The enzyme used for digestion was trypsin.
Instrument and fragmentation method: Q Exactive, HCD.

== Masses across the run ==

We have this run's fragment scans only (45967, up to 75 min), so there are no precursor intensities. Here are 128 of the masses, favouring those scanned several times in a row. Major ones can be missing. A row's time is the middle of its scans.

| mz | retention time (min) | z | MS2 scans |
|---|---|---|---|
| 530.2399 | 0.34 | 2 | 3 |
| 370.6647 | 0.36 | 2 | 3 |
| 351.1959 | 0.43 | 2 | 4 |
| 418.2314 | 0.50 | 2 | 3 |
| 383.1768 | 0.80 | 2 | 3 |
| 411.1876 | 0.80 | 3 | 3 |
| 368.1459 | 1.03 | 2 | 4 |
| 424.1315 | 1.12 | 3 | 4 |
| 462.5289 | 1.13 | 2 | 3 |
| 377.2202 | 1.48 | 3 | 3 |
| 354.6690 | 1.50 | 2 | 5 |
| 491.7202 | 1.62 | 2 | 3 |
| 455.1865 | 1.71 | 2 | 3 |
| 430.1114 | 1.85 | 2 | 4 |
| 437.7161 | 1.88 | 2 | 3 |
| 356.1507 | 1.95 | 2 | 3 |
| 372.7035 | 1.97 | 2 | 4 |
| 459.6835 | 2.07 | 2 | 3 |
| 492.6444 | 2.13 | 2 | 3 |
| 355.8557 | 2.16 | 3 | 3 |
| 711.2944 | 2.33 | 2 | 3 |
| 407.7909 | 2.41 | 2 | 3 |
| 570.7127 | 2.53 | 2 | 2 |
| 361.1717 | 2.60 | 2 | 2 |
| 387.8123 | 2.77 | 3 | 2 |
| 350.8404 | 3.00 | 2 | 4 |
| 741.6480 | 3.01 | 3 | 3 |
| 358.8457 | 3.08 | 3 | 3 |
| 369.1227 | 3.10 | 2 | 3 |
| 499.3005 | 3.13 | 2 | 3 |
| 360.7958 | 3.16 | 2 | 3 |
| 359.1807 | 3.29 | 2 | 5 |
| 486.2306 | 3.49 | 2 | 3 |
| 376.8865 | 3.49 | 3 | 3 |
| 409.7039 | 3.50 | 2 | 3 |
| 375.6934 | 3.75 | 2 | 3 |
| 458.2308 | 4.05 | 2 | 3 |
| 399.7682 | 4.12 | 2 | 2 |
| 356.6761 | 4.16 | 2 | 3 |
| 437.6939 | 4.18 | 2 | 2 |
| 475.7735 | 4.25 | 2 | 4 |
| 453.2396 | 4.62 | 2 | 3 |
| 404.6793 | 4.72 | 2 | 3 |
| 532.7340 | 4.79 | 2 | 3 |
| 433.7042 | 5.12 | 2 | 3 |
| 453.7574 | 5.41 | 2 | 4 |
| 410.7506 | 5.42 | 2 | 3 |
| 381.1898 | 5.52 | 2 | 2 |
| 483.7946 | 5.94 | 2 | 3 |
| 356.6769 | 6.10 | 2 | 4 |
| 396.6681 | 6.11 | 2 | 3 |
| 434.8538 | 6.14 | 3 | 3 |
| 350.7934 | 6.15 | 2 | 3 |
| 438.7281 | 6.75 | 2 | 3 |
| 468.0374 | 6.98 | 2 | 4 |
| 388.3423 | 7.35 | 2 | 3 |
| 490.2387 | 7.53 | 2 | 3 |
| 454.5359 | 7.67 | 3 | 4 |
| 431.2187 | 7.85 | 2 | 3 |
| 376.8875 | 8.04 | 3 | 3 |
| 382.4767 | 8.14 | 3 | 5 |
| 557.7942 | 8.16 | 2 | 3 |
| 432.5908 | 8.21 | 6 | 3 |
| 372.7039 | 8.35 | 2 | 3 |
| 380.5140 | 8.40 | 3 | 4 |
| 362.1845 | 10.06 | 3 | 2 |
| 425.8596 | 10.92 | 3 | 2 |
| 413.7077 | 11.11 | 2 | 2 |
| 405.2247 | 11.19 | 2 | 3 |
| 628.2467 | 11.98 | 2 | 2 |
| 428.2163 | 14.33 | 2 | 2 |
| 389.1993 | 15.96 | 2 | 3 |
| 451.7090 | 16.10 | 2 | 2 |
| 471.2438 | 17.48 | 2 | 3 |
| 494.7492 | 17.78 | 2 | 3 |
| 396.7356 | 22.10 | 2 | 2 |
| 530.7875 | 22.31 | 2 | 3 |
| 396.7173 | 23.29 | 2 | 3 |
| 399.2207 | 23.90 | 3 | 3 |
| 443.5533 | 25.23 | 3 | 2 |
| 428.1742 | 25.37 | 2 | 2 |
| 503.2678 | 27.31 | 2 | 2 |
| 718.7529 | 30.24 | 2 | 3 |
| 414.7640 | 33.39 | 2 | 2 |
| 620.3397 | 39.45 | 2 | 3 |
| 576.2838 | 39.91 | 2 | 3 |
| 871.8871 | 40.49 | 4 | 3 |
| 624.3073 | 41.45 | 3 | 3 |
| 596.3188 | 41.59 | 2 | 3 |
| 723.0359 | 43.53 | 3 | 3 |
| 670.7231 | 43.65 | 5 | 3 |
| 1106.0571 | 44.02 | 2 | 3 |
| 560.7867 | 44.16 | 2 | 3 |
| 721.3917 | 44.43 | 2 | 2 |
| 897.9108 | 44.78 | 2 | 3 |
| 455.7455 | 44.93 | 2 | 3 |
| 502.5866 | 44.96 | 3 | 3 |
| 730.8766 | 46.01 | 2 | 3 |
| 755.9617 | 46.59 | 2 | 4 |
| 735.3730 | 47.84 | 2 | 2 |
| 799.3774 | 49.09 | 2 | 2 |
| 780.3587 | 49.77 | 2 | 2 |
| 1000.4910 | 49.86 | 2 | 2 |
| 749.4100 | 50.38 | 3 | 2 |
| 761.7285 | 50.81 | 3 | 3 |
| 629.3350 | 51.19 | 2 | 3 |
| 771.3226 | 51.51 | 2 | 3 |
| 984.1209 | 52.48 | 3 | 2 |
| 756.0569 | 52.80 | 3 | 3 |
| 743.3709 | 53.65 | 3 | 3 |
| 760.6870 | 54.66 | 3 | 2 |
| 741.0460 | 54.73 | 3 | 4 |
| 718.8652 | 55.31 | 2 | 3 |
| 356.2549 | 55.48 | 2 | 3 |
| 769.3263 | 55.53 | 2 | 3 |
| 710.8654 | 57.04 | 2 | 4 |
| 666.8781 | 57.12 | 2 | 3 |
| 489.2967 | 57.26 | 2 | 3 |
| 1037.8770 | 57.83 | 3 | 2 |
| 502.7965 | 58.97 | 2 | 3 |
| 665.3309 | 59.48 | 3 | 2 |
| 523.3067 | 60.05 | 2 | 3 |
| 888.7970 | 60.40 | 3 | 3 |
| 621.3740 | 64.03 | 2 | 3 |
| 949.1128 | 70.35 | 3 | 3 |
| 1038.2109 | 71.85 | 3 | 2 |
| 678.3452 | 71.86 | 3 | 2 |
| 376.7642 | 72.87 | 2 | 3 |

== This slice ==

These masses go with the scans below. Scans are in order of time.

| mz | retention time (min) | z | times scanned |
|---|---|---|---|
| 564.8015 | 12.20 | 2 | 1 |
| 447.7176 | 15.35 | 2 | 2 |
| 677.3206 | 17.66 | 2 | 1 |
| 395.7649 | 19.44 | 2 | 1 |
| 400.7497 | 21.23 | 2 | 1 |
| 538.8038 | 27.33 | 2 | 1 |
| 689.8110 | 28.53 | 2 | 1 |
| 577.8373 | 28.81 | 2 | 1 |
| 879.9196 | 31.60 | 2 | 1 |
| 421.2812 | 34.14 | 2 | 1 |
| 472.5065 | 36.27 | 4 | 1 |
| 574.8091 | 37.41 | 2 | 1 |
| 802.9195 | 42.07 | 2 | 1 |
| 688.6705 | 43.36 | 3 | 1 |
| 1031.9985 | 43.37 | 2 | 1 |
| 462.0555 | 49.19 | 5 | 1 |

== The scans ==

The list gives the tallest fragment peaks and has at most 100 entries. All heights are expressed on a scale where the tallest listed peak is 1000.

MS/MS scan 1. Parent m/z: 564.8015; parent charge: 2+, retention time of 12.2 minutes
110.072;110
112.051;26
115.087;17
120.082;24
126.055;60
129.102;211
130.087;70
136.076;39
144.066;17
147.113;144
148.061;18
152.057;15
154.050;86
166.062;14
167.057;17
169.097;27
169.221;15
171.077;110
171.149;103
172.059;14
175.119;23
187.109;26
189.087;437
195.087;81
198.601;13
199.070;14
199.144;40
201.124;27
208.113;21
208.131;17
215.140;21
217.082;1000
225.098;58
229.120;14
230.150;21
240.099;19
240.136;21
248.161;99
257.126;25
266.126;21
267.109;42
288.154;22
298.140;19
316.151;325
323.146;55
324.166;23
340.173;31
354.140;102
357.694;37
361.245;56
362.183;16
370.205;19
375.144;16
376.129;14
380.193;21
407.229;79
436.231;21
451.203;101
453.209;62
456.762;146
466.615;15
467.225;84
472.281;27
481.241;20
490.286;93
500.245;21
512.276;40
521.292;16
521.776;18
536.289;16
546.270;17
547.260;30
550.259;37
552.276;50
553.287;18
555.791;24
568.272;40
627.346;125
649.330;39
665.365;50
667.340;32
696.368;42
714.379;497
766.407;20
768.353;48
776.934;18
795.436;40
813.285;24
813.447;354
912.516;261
What each peak is: y1 +K = 147.113; y2 +T = 248.161; y3 +L = 361.245; y4 +E = 490.286; y5 +H = 627.346; y6 +S = 714.379; y6(2+) = 357.694; y7 +V = 813.447; y7(2+) = 407.229; y8 +V = 912.516; y8(2+) = 456.762; b2 +SE = 217.082; b3 +V = 316.151; b7 = 768.353; y1-H2O = 129.102; y1-NH3 = 130.087; y2-H2O = 230.150; y4-H2O = 472.281; y6-H2O = 696.368; y7-H2O = 795.436; y9-H2O(2+) = 512.276; b2-H2O = 199.070; b3-H2O = 298.140; a2 = 189.087; a3 = 288.154; prec-H2O(2+) = 555.791; internal VS-H2O = 169.097; internal VV-CO = 171.149; internal VS = 187.109; internal VV = 199.144; internal EV-CO = 201.124; internal LT = 215.140; internal SH = 225.098; internal EV = 229.120; internal HE = 267.109; internal VSH = 324.166; internal SHE = 354.140; internal HEL-H2O = 362.183; internal HEL = 380.193; internal VSHE = 453.209; internal SHEL = 467.225; internal HELT = 481.241; immonium H = 110.072
What it could be:
1) SEVVSHELTK	99%

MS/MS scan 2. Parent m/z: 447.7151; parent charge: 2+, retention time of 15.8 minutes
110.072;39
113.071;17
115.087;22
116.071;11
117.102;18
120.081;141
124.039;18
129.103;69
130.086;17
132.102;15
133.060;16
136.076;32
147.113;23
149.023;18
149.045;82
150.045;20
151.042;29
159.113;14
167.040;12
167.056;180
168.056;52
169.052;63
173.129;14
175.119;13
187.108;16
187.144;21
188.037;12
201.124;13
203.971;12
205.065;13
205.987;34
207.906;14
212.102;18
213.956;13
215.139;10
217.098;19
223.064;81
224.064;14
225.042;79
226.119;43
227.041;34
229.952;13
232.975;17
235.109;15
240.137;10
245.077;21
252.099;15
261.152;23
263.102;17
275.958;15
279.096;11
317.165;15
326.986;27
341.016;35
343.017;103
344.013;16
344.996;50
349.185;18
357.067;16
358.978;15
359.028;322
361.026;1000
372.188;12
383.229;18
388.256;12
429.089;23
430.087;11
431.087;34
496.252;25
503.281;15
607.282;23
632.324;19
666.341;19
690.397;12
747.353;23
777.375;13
What each peak is: y1 +K = 147.113; y2 +N = 261.152; y4 +LE = 503.281; y5 +E = 632.324; y6 +D = 747.353; b2 +FD = 263.102; y1-H2O = 129.103; y1-NH3 = 130.086; y3-H2O = 372.188; a2 = 235.109; immonium F = 120.081
What it could be:
1) FDELENK	80%
2) DFEDAVAK	5%

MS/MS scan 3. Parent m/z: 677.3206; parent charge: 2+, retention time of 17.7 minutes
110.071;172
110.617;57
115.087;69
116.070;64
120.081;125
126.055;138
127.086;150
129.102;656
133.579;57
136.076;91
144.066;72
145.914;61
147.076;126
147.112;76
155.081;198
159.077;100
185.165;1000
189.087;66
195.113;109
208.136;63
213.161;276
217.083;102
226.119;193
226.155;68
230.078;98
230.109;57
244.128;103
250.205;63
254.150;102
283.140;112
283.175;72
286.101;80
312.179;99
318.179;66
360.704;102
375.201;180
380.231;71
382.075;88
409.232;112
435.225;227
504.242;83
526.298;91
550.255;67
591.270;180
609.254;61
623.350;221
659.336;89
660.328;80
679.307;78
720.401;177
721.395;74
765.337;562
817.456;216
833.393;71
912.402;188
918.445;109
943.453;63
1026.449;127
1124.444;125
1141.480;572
What each peak is: y1 +K = 147.112; y3 +GN = 318.179; y4 +G = 375.201; y5 +E = 504.242; y6 +S = 591.270; y8 +SS = 765.337; y9 +F = 912.402; y10 +N = 1026.449; y11 +D = 1141.480; b2 +VI = 213.161; y1-H2O = 129.102; y2-NH3 = 244.128; y11-NH3 = 1124.444; a2 = 185.165; internal SE-CO = 189.087; internal SE = 217.083; internal DN = 230.078; immonium F = 120.081
What it could be:
1) VIDNFSSSEGGNK	99%

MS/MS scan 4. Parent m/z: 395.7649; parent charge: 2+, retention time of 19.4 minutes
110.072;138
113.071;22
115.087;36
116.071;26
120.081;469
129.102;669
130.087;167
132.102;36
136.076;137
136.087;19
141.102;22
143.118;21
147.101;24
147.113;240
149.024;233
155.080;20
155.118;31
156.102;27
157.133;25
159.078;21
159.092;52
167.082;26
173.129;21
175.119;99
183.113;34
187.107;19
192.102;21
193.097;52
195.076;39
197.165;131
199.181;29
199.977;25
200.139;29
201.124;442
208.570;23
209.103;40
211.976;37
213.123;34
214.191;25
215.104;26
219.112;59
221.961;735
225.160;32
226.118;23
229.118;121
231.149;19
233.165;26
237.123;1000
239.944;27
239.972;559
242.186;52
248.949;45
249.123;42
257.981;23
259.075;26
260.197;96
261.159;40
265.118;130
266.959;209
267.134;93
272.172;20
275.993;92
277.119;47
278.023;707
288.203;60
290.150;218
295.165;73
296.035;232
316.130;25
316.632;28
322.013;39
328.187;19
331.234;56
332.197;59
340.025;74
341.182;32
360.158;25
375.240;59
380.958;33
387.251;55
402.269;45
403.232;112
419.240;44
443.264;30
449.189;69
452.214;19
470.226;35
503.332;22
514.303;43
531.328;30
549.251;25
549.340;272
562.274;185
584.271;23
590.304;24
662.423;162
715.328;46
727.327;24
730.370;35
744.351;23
What each peak is: y1 +K = 147.113; y2 +L = 260.197; y3 +A = 331.234; y4 +A = 402.269; y5 +F = 549.340; y6 +I = 662.423; b2 +KI = 242.186; b5 +FAA = 531.328; y1-H2O = 129.102; y1-NH3 = 130.087; b2-NH3 = 225.160; b4-NH3 = 443.264; b5-NH3 = 514.303; a2 = 214.191; a5 = 503.332; prec-NH3(2+) = 387.251; immonium F = 120.081
What it could be:
1) KIFAALK	99%

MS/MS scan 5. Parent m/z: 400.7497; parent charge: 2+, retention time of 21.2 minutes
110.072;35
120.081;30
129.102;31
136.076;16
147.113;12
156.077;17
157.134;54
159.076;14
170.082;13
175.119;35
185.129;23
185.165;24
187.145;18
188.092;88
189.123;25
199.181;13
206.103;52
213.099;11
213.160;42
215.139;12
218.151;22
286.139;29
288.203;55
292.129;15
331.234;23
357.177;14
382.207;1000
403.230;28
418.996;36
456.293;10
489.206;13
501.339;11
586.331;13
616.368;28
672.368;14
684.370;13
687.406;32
What each peak is: y1 +K = 147.113; y2 +A = 218.151; y3 +L = 331.234; y5 +AV = 501.339; y6 +D = 616.368; y7 +A = 687.406; b2 +LA = 185.129; y1-H2O = 129.102; a2 = 157.134
What it could be:
1) LADAVLAK	90%

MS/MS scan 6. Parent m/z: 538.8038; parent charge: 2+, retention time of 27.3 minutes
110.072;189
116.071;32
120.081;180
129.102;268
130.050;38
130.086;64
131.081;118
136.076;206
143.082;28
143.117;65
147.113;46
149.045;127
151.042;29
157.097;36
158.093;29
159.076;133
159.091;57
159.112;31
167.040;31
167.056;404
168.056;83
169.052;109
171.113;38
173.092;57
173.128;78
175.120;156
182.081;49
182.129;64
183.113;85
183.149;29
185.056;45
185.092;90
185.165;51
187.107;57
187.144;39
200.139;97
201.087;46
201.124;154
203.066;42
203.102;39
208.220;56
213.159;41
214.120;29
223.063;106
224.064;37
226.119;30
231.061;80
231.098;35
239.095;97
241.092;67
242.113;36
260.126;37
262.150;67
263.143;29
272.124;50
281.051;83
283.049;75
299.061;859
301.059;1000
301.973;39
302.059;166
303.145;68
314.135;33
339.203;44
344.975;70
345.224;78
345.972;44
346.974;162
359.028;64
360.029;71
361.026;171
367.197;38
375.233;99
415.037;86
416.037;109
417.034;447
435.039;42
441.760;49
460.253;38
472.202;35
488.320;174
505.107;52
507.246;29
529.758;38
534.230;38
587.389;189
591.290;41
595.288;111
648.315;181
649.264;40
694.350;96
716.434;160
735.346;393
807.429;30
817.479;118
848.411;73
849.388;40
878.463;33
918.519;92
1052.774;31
What each peak is: y1 +R = 175.120; y2 +S = 262.150; y3 +L = 375.233; y4 +L = 488.320; y5 +V = 587.389; y6 +E = 716.434; y7 +T = 817.479; y8 +T = 918.519; b2 +SA = 159.076; b3 +T = 260.126; y1-NH3 = 158.093; b3-H2O = 242.113; b5-H2O = 472.202; a2 = 131.081
What it could be:
1) SATTEVLLSR	90%
Apparently also in the isolation window: DDLSGMDVAR/2 at m/z 539.75, with b2 = 231.061; y3 = 345.224; y4 = 460.253; y5 = 591.290; y6 = 648.315; y7 = 735.346

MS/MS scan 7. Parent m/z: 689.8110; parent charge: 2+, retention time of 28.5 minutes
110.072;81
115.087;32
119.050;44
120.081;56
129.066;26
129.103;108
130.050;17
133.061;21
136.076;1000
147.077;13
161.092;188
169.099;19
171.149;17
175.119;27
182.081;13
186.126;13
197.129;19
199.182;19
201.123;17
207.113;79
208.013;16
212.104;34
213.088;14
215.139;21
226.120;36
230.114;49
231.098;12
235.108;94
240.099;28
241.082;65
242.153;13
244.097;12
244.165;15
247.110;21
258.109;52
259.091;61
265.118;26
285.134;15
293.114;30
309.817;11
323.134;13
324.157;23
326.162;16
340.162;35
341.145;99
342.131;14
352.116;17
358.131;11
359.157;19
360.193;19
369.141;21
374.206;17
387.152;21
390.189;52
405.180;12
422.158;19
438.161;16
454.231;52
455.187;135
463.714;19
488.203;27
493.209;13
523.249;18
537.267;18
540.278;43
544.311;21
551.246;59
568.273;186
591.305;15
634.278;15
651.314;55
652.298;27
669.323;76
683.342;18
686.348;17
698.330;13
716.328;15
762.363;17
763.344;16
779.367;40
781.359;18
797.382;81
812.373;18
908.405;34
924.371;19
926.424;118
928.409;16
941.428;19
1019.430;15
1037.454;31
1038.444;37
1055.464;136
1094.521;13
What each peak is: y2 +AA = 161.092; y3 +Y = 324.157; b2 +NP = 212.104; b3 +Q = 340.162; b4 +D = 455.187; b5 +I = 568.273; b6 +T = 669.323; b7 +Q = 797.382; b8 +E = 926.424; b9 +E = 1055.464; b3-NH3 = 323.134; b4-NH3 = 438.161; b5-NH3 = 551.246; b6-H2O = 651.314; b6-NH3 = 652.298; b7-H2O = 779.367; b8-H2O = 908.405; b9-H2O = 1037.454; b9-NH3 = 1038.444; a5 = 540.278; internal IT-H2O = 197.129; internal YA-CO = 207.113; internal IT = 215.139; internal PQ = 226.120; internal TQ = 230.114; internal EE-CO = 231.098; internal YA = 235.108; internal QE-H2O = 240.099; internal EE-H2O = 241.082; internal QE = 258.109; internal EE = 259.091; internal EY-CO = 265.118; internal EY = 293.114; internal PQD = 341.145; internal TQE = 359.157; internal QEE-H2O = 369.141; internal QEE = 387.152; internal EEY = 422.158; internal PQDI = 454.231; internal TQEE = 488.203; internal PQDITQ = 683.342; immonium Y = 136.076
What it could be:
1) NPQDITQEEYAA	99%

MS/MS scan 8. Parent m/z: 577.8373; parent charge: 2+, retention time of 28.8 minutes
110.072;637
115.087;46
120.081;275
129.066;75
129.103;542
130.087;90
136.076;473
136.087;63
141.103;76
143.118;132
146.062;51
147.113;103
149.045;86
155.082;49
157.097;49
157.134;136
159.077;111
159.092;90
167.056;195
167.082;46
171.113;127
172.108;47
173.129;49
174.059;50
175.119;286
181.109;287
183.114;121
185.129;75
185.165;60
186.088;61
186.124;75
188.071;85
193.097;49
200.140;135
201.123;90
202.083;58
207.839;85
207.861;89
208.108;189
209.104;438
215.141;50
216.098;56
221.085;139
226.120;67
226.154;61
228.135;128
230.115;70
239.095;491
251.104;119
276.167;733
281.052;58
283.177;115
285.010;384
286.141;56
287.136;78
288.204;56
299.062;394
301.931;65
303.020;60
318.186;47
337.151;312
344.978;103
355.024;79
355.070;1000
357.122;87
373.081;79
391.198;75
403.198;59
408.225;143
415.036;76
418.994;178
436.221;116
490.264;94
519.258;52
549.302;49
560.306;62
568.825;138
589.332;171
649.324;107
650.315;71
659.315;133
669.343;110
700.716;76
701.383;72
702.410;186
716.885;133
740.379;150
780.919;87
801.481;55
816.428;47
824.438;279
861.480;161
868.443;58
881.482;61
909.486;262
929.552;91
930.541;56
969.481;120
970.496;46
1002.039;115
What each peak is: y1 +R = 175.119; y2 +T = 276.167; y3 +D = 391.198; y4 +V = 490.264; y5 +V = 589.332; y6 +L = 702.410; y7 +V = 801.481; y8 +Q = 929.552; b2 +QP = 226.120; b2-H2O = 208.108; b3-NH3 = 337.151; b4-NH3 = 436.221; b5-NH3 = 549.302; b8-H2O = 861.480; prec-H2O(2+) = 568.825
What it could be:
1) QPQVLVVDTR	90%

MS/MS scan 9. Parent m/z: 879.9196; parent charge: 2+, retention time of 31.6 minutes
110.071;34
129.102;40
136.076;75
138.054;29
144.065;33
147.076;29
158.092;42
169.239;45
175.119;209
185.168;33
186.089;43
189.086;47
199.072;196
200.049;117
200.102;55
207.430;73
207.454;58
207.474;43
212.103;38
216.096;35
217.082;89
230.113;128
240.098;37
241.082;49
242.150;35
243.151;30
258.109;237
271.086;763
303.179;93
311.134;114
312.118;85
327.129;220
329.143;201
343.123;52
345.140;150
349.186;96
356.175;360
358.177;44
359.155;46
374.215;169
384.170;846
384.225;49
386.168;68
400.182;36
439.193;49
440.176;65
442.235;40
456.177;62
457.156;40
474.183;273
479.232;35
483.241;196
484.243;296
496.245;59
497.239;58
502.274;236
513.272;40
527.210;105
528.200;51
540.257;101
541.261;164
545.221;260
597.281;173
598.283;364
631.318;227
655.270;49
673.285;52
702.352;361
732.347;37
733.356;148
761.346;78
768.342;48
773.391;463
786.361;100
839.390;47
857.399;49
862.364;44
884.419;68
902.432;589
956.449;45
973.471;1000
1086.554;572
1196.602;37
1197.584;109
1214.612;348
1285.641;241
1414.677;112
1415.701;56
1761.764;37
What each peak is: y1 +R = 175.119; y2 +Q = 303.179; y3 +A = 374.215; y4 +Q = 502.274; y5 +E = 631.318; y6 +A = 702.352; y7 +A = 773.391; y8 +E = 902.432; y9 +A = 973.471; y10 +L = 1086.554; y11 +Q = 1214.612; y12 +A = 1285.641; b2 +DT = 217.082; b3 +Q = 345.140; b4 +E = 474.183; b5 +A = 545.221; b6 +Q = 673.285; b7 +L = 786.361; b8 +A = 857.399; y1-NH3 = 158.092; y8-H2O = 884.419; y9-NH3 = 956.449; y11-H2O = 1196.602; y11-NH3 = 1197.584; b2-H2O = 199.072; b3-H2O = 327.129; b4-H2O = 456.177; b4-NH3 = 457.156; b5-H2O = 527.210; b6-H2O = 655.270; b8-H2O = 839.390; a2 = 189.086; internal AQ = 200.102; internal TQ-H2O = 212.103; internal TQ = 230.113; internal QE-H2O = 240.098; internal QL = 242.150; internal QE = 258.109; internal QEA-H2O = 311.134; internal QEA = 329.143; internal TQE = 359.155; internal AQLA = 384.225; internal AAEQ = 400.182
What it could be:
1) DTQEAQLAEAAEQAQR	99%

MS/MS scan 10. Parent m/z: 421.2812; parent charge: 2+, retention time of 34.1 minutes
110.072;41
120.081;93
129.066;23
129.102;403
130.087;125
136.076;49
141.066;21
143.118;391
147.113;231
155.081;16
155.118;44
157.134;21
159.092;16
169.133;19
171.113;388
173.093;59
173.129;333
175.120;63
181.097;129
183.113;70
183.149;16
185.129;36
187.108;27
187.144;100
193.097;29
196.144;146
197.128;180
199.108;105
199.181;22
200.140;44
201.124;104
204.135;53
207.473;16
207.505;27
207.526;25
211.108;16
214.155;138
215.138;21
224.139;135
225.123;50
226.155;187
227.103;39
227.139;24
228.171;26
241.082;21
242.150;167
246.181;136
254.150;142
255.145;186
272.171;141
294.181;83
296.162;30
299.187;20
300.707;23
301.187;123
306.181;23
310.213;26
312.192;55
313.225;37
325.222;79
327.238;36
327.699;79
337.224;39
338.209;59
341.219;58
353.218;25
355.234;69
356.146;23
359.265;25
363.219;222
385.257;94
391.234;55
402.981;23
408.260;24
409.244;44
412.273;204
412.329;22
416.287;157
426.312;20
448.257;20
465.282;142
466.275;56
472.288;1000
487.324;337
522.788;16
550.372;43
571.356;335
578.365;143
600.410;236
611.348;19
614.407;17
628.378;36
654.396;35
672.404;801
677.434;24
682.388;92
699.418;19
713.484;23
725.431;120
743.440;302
What each peak is: y1 +K = 147.113; y2 +V = 246.181; y3 +L = 359.265; y4 +G = 416.287; y5 +A = 487.324; y6 +I = 600.410; y6(2+) = 300.707; b2 +QL = 242.150; b3 +I = 355.234; y1-H2O = 129.102; y1-NH3 = 130.087; y2-H2O = 228.171; b2-H2O = 224.139; b2-NH3 = 225.123; b3-H2O = 337.224; b3-NH3 = 338.209; b4-H2O = 408.260; b4-NH3 = 409.244; b5-H2O = 465.282; b6-H2O = 578.365; b7-H2O = 677.434; a2 = 214.155; a3 = 327.238; prec-H2O(2+) = 412.273; internal AGLV = 341.219
What it could be:
1) QLIAGLVK	99%
Apparently also in the isolation window: VATVSLPR/2 at m/z 421.76, with b2 = 171.113; y1 = 175.120; y2 = 272.171; y3 = 385.257; y4 = 472.288; y5 = 571.356; y6 = 672.404; y7 = 743.440

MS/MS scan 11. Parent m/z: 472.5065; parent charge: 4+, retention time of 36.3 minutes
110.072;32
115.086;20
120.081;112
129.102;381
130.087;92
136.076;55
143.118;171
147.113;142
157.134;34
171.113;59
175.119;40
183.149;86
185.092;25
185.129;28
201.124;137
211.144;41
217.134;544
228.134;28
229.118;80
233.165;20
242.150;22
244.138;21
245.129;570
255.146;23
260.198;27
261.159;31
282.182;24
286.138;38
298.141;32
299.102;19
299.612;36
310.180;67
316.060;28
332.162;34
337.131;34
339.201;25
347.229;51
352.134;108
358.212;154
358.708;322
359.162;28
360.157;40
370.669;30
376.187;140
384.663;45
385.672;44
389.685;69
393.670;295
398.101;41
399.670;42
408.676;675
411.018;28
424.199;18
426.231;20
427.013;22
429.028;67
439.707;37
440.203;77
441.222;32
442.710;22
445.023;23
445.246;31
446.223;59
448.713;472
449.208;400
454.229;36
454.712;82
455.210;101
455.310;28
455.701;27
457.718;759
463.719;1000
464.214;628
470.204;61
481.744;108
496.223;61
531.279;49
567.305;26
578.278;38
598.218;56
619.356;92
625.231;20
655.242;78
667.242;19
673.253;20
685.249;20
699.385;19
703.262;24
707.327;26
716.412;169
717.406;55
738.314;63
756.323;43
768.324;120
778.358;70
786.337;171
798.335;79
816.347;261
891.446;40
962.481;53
What each peak is: y1 +R = 175.119; y3 +HE = 441.222; y4 +H = 578.278; y5 +E = 707.327; y6 +A = 778.358; y6(2+) = 389.685; y7 +L = 891.446; y7(2+) = 446.223; y8 +A = 962.481; y8(2+) = 481.744; y9(2+) +V = 531.279; b2 +GI = 171.113; y3-NH3 = 424.199; a2 = 143.118; immonium H = 110.072
What it could be:
1) GIPIATTTAVALAEHHER	90%

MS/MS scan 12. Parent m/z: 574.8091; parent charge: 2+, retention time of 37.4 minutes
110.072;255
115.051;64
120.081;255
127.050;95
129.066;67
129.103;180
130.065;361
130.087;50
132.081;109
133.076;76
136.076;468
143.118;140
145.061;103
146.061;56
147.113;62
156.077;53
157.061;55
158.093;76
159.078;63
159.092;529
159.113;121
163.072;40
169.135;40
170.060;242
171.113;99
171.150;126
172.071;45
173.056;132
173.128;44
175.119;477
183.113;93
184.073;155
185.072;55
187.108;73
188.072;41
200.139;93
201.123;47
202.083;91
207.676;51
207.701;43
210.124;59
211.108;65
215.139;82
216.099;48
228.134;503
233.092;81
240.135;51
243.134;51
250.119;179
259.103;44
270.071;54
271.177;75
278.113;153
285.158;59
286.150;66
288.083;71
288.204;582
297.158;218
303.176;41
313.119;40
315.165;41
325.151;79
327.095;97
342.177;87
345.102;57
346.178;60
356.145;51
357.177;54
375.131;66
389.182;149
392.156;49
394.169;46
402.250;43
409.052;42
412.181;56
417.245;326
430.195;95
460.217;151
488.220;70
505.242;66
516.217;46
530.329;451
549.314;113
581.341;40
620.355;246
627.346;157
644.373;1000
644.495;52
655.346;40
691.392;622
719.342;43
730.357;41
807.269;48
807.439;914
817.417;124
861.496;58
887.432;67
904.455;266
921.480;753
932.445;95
What each peak is: y1 +R = 175.119; y2 +L = 288.204; y3 +E = 417.245; y4 +L = 530.329; y5 +N = 644.373; y6 +Y = 807.439; y7 +N = 921.480; b2 +GG = 115.051; b3 +L = 228.134; b4 +N = 342.177; b5 +Y = 505.242; y1-NH3 = 158.093; y2-NH3 = 271.177; y5-NH3 = 627.346; y7-NH3 = 904.455; b3-H2O = 210.124; b4-NH3 = 325.151; a3 = 200.139; internal GL-CO = 143.118; internal GL = 171.113; internal LE-CO = 215.139; internal LE = 243.134; internal NY-CO = 250.119; internal NY = 278.113; internal GLN = 285.158; internal NLE = 357.177; internal NYN = 392.156; immonium Y = 136.076
What it could be:
1) GGLNYNLELR	99%

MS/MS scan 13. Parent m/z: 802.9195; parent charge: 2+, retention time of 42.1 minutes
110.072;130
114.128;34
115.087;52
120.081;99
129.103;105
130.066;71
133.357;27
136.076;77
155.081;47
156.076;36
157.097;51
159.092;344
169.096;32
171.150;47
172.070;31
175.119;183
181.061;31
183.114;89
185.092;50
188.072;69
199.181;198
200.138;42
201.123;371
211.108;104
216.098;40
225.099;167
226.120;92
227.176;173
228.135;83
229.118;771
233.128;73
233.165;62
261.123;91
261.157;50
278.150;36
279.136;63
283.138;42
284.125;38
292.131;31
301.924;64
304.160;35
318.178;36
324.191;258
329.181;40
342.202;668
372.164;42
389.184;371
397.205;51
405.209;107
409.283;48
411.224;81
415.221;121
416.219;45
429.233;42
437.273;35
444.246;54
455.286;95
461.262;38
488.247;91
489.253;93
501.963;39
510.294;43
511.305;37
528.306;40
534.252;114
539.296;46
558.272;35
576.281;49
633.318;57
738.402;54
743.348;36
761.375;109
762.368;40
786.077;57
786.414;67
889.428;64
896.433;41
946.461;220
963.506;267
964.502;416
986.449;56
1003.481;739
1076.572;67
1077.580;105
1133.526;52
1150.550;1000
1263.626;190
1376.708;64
What each peak is: y1 +R = 175.119; y2 +E = 304.160; y3 +T = 405.209; y4 +E = 534.252; y5 +V = 633.318; y6 +Q = 761.375; y7 +Q = 889.428; y8 +G = 946.461; y9 +G = 1003.481; y10 +F = 1150.550; y11 +I = 1263.626; y12 +L = 1376.708; y13(2+) +V = 738.402; b2 +EV = 229.118; b3 +L = 342.202; b4 +I = 455.286; y9-NH3 = 986.449; y10-NH3 = 1133.526; b2-H2O = 211.108; b3-H2O = 324.191; b4-H2O = 437.273; a2 = 201.123; internal LI-CO = 199.181; internal QV-CO = 200.138; internal LI = 227.176; internal QV = 228.135; internal IFG = 318.178; immonium F = 120.081
What it could be:
1) EVLIFGGQQVETER	99%

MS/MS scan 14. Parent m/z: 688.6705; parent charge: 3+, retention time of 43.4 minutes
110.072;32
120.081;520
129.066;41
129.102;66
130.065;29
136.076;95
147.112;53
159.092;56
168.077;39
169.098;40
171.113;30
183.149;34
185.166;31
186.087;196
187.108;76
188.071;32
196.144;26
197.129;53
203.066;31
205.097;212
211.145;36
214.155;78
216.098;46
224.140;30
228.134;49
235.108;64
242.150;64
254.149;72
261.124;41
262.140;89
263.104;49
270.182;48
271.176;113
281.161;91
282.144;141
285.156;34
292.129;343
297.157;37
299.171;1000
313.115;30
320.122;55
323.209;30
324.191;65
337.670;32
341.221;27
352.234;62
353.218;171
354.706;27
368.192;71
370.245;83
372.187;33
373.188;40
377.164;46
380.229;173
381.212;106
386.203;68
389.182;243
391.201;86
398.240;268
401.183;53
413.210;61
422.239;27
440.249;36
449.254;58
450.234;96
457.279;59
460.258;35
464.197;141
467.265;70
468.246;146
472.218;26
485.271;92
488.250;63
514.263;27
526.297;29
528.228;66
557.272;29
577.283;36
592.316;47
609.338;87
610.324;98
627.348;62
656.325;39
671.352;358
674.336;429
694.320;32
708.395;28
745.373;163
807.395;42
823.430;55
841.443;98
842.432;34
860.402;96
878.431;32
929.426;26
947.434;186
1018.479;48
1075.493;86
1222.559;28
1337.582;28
What each peak is: y1 +K = 147.112; y2 +D = 262.140; y3 +D = 377.164; y4 +S = 464.197; y5 +L = 577.283; y6 +P = 674.336; y6(2+) = 337.670; y7 +A = 745.373; y7(2+) = 373.188; y8 +D = 860.402; y9 +S = 947.434; y10 +A = 1018.479; y11 +G = 1075.493; y12 +F = 1222.559; y13 +D = 1337.582; b2 +QI = 242.150; b3 +V = 341.221; b5 +AN = 526.297; b6 +T = 627.348; b8 +VD = 841.443; y1-H2O = 129.102; y6-H2O = 656.325; y9-H2O = 929.426; b2-H2O = 224.140; b3-H2O = 323.209; b3-NH3 = 324.191; b6-H2O = 609.338; b6-NH3 = 610.324; b7-H2O = 708.395; b8-H2O = 823.430; a2 = 214.155; internal GAS = 216.098; internal VAN = 285.156; internal DFG = 320.122; internal VANT = 386.203; internal IVAN = 398.240; internal PLSDD = 528.228; immonium F = 120.081
What it could be:
1) QIVANTVDFGASDAPLSDDK selected as M+1	99%

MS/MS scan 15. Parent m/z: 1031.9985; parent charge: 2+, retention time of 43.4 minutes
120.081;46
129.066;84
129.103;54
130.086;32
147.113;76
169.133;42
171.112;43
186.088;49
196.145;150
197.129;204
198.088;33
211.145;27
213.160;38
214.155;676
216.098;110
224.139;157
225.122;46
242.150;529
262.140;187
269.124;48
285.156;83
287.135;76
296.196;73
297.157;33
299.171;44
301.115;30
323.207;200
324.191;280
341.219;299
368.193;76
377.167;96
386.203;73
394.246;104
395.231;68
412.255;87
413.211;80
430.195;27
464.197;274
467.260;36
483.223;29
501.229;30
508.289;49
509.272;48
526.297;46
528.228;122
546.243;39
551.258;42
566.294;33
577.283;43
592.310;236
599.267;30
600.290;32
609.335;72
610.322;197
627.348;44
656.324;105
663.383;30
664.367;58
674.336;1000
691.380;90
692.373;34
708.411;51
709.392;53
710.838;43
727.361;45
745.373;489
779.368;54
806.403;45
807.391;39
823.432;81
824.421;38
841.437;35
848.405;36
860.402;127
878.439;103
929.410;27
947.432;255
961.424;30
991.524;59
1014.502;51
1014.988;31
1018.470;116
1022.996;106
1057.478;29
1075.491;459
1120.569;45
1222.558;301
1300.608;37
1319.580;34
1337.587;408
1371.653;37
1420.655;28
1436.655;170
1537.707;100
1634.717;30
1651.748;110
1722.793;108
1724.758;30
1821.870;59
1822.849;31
What each peak is: y1 +K = 147.113; y2 +D = 262.140; y3 +D = 377.167; y4 +S = 464.197; y5 +L = 577.283; y6 +P = 674.336; y7 +A = 745.373; y8 +D = 860.402; y9 +S = 947.432; y10 +A = 1018.470; y11 +G = 1075.491; y12 +F = 1222.558; y13 +D = 1337.587; y14 +V = 1436.655; y15 +T = 1537.707; y16 +N = 1651.748; y17 +A = 1722.793; b2 +QI = 242.150; b3 +V = 341.219; b4 +A = 412.255; b5 +N = 526.297; b6 +T = 627.348; b8 +VD = 841.437; y1-H2O = 129.103; y1-NH3 = 130.086; y6-H2O = 656.324; y7-H2O = 727.361; y10-NH3(2+) = 501.229; y11-H2O = 1057.478; y13-H2O = 1319.580; y16-NH3 = 1634.717; b2-H2O = 224.139; b2-NH3 = 225.122; b3-H2O = 323.207; b3-NH3 = 324.191; b4-H2O = 394.246; b4-NH3 = 395.231; b5-H2O = 508.289; b5-NH3 = 509.272; b6-H2O = 609.335; b6-NH3 = 610.322; b7-H2O = 708.411; b7-NH3 = 709.392; b8-H2O = 823.432; b8-NH3 = 824.421; b13-H2O = 1300.608; b14-H2O = 1371.653; a2 = 214.155; prec-H2O(2+) = 1022.996; internal GA = 129.066; internal VA = 171.112; internal AN = 186.088; internal NT-H2O = 198.088; internal PL = 211.145; internal IV = 213.160; internal NT = 216.098; internal ANT-H2O = 269.124; internal VAN = 285.156; internal ANT = 287.135; internal VANT = 386.203; internal NTVD = 430.195; internal PLSDD = 528.228; immonium F = 120.081
What it could be:
1) QIVANTVDFGASDAPLSDDK	99%

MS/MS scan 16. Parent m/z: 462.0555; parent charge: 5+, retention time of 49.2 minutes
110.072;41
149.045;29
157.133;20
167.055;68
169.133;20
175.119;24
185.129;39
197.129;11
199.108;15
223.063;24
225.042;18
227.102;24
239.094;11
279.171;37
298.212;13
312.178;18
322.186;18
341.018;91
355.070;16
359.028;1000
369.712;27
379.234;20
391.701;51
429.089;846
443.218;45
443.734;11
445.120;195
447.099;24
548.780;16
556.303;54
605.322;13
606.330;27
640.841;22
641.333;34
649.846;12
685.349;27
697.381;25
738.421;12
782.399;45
What each peak is: y1 +R = 175.119; y2 +H = 312.178; y3 +M = 443.218; y4 +L = 556.303; y5 +E = 685.349; y6 +P = 782.399; y6(2+) = 391.701; b2 +IA = 185.129; b3 +I = 298.212; b11(2+) = 606.330; b13-H2O(2+) = 697.381; a2 = 157.133; immonium H = 110.072
What it could be:
1) IAIHLNDTHPVLSIPELMHR	90%

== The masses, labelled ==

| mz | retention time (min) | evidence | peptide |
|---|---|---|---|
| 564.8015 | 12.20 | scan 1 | SEVVSHELTK |
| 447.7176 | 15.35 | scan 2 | FDELENK (uncertain) |
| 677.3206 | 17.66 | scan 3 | VIDNFSSSEGGNK |
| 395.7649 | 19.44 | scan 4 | KIFAALK |
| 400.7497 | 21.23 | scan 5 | LADAVLAK |
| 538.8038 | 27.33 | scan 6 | SATTEVLLSR |
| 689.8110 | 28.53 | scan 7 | NPQDITQEEYAA |
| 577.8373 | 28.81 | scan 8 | QPQVLVVDTR |
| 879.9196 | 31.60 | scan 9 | DTQEAQLAEAAEQAQR |
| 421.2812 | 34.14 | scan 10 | QLIAGLVK |
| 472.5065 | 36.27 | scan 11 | GIPIATTTAVALAEHHER |
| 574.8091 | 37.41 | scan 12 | GGLNYNLELR |
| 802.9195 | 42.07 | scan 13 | EVLIFGGQQVETER |
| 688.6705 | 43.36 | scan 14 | QIVANTVDFGASDAPLSDDK selected as M+1 |
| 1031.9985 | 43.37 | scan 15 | QIVANTVDFGASDAPLSDDK |
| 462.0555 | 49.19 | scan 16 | IAIHLNDTHPVLSIPELMHR |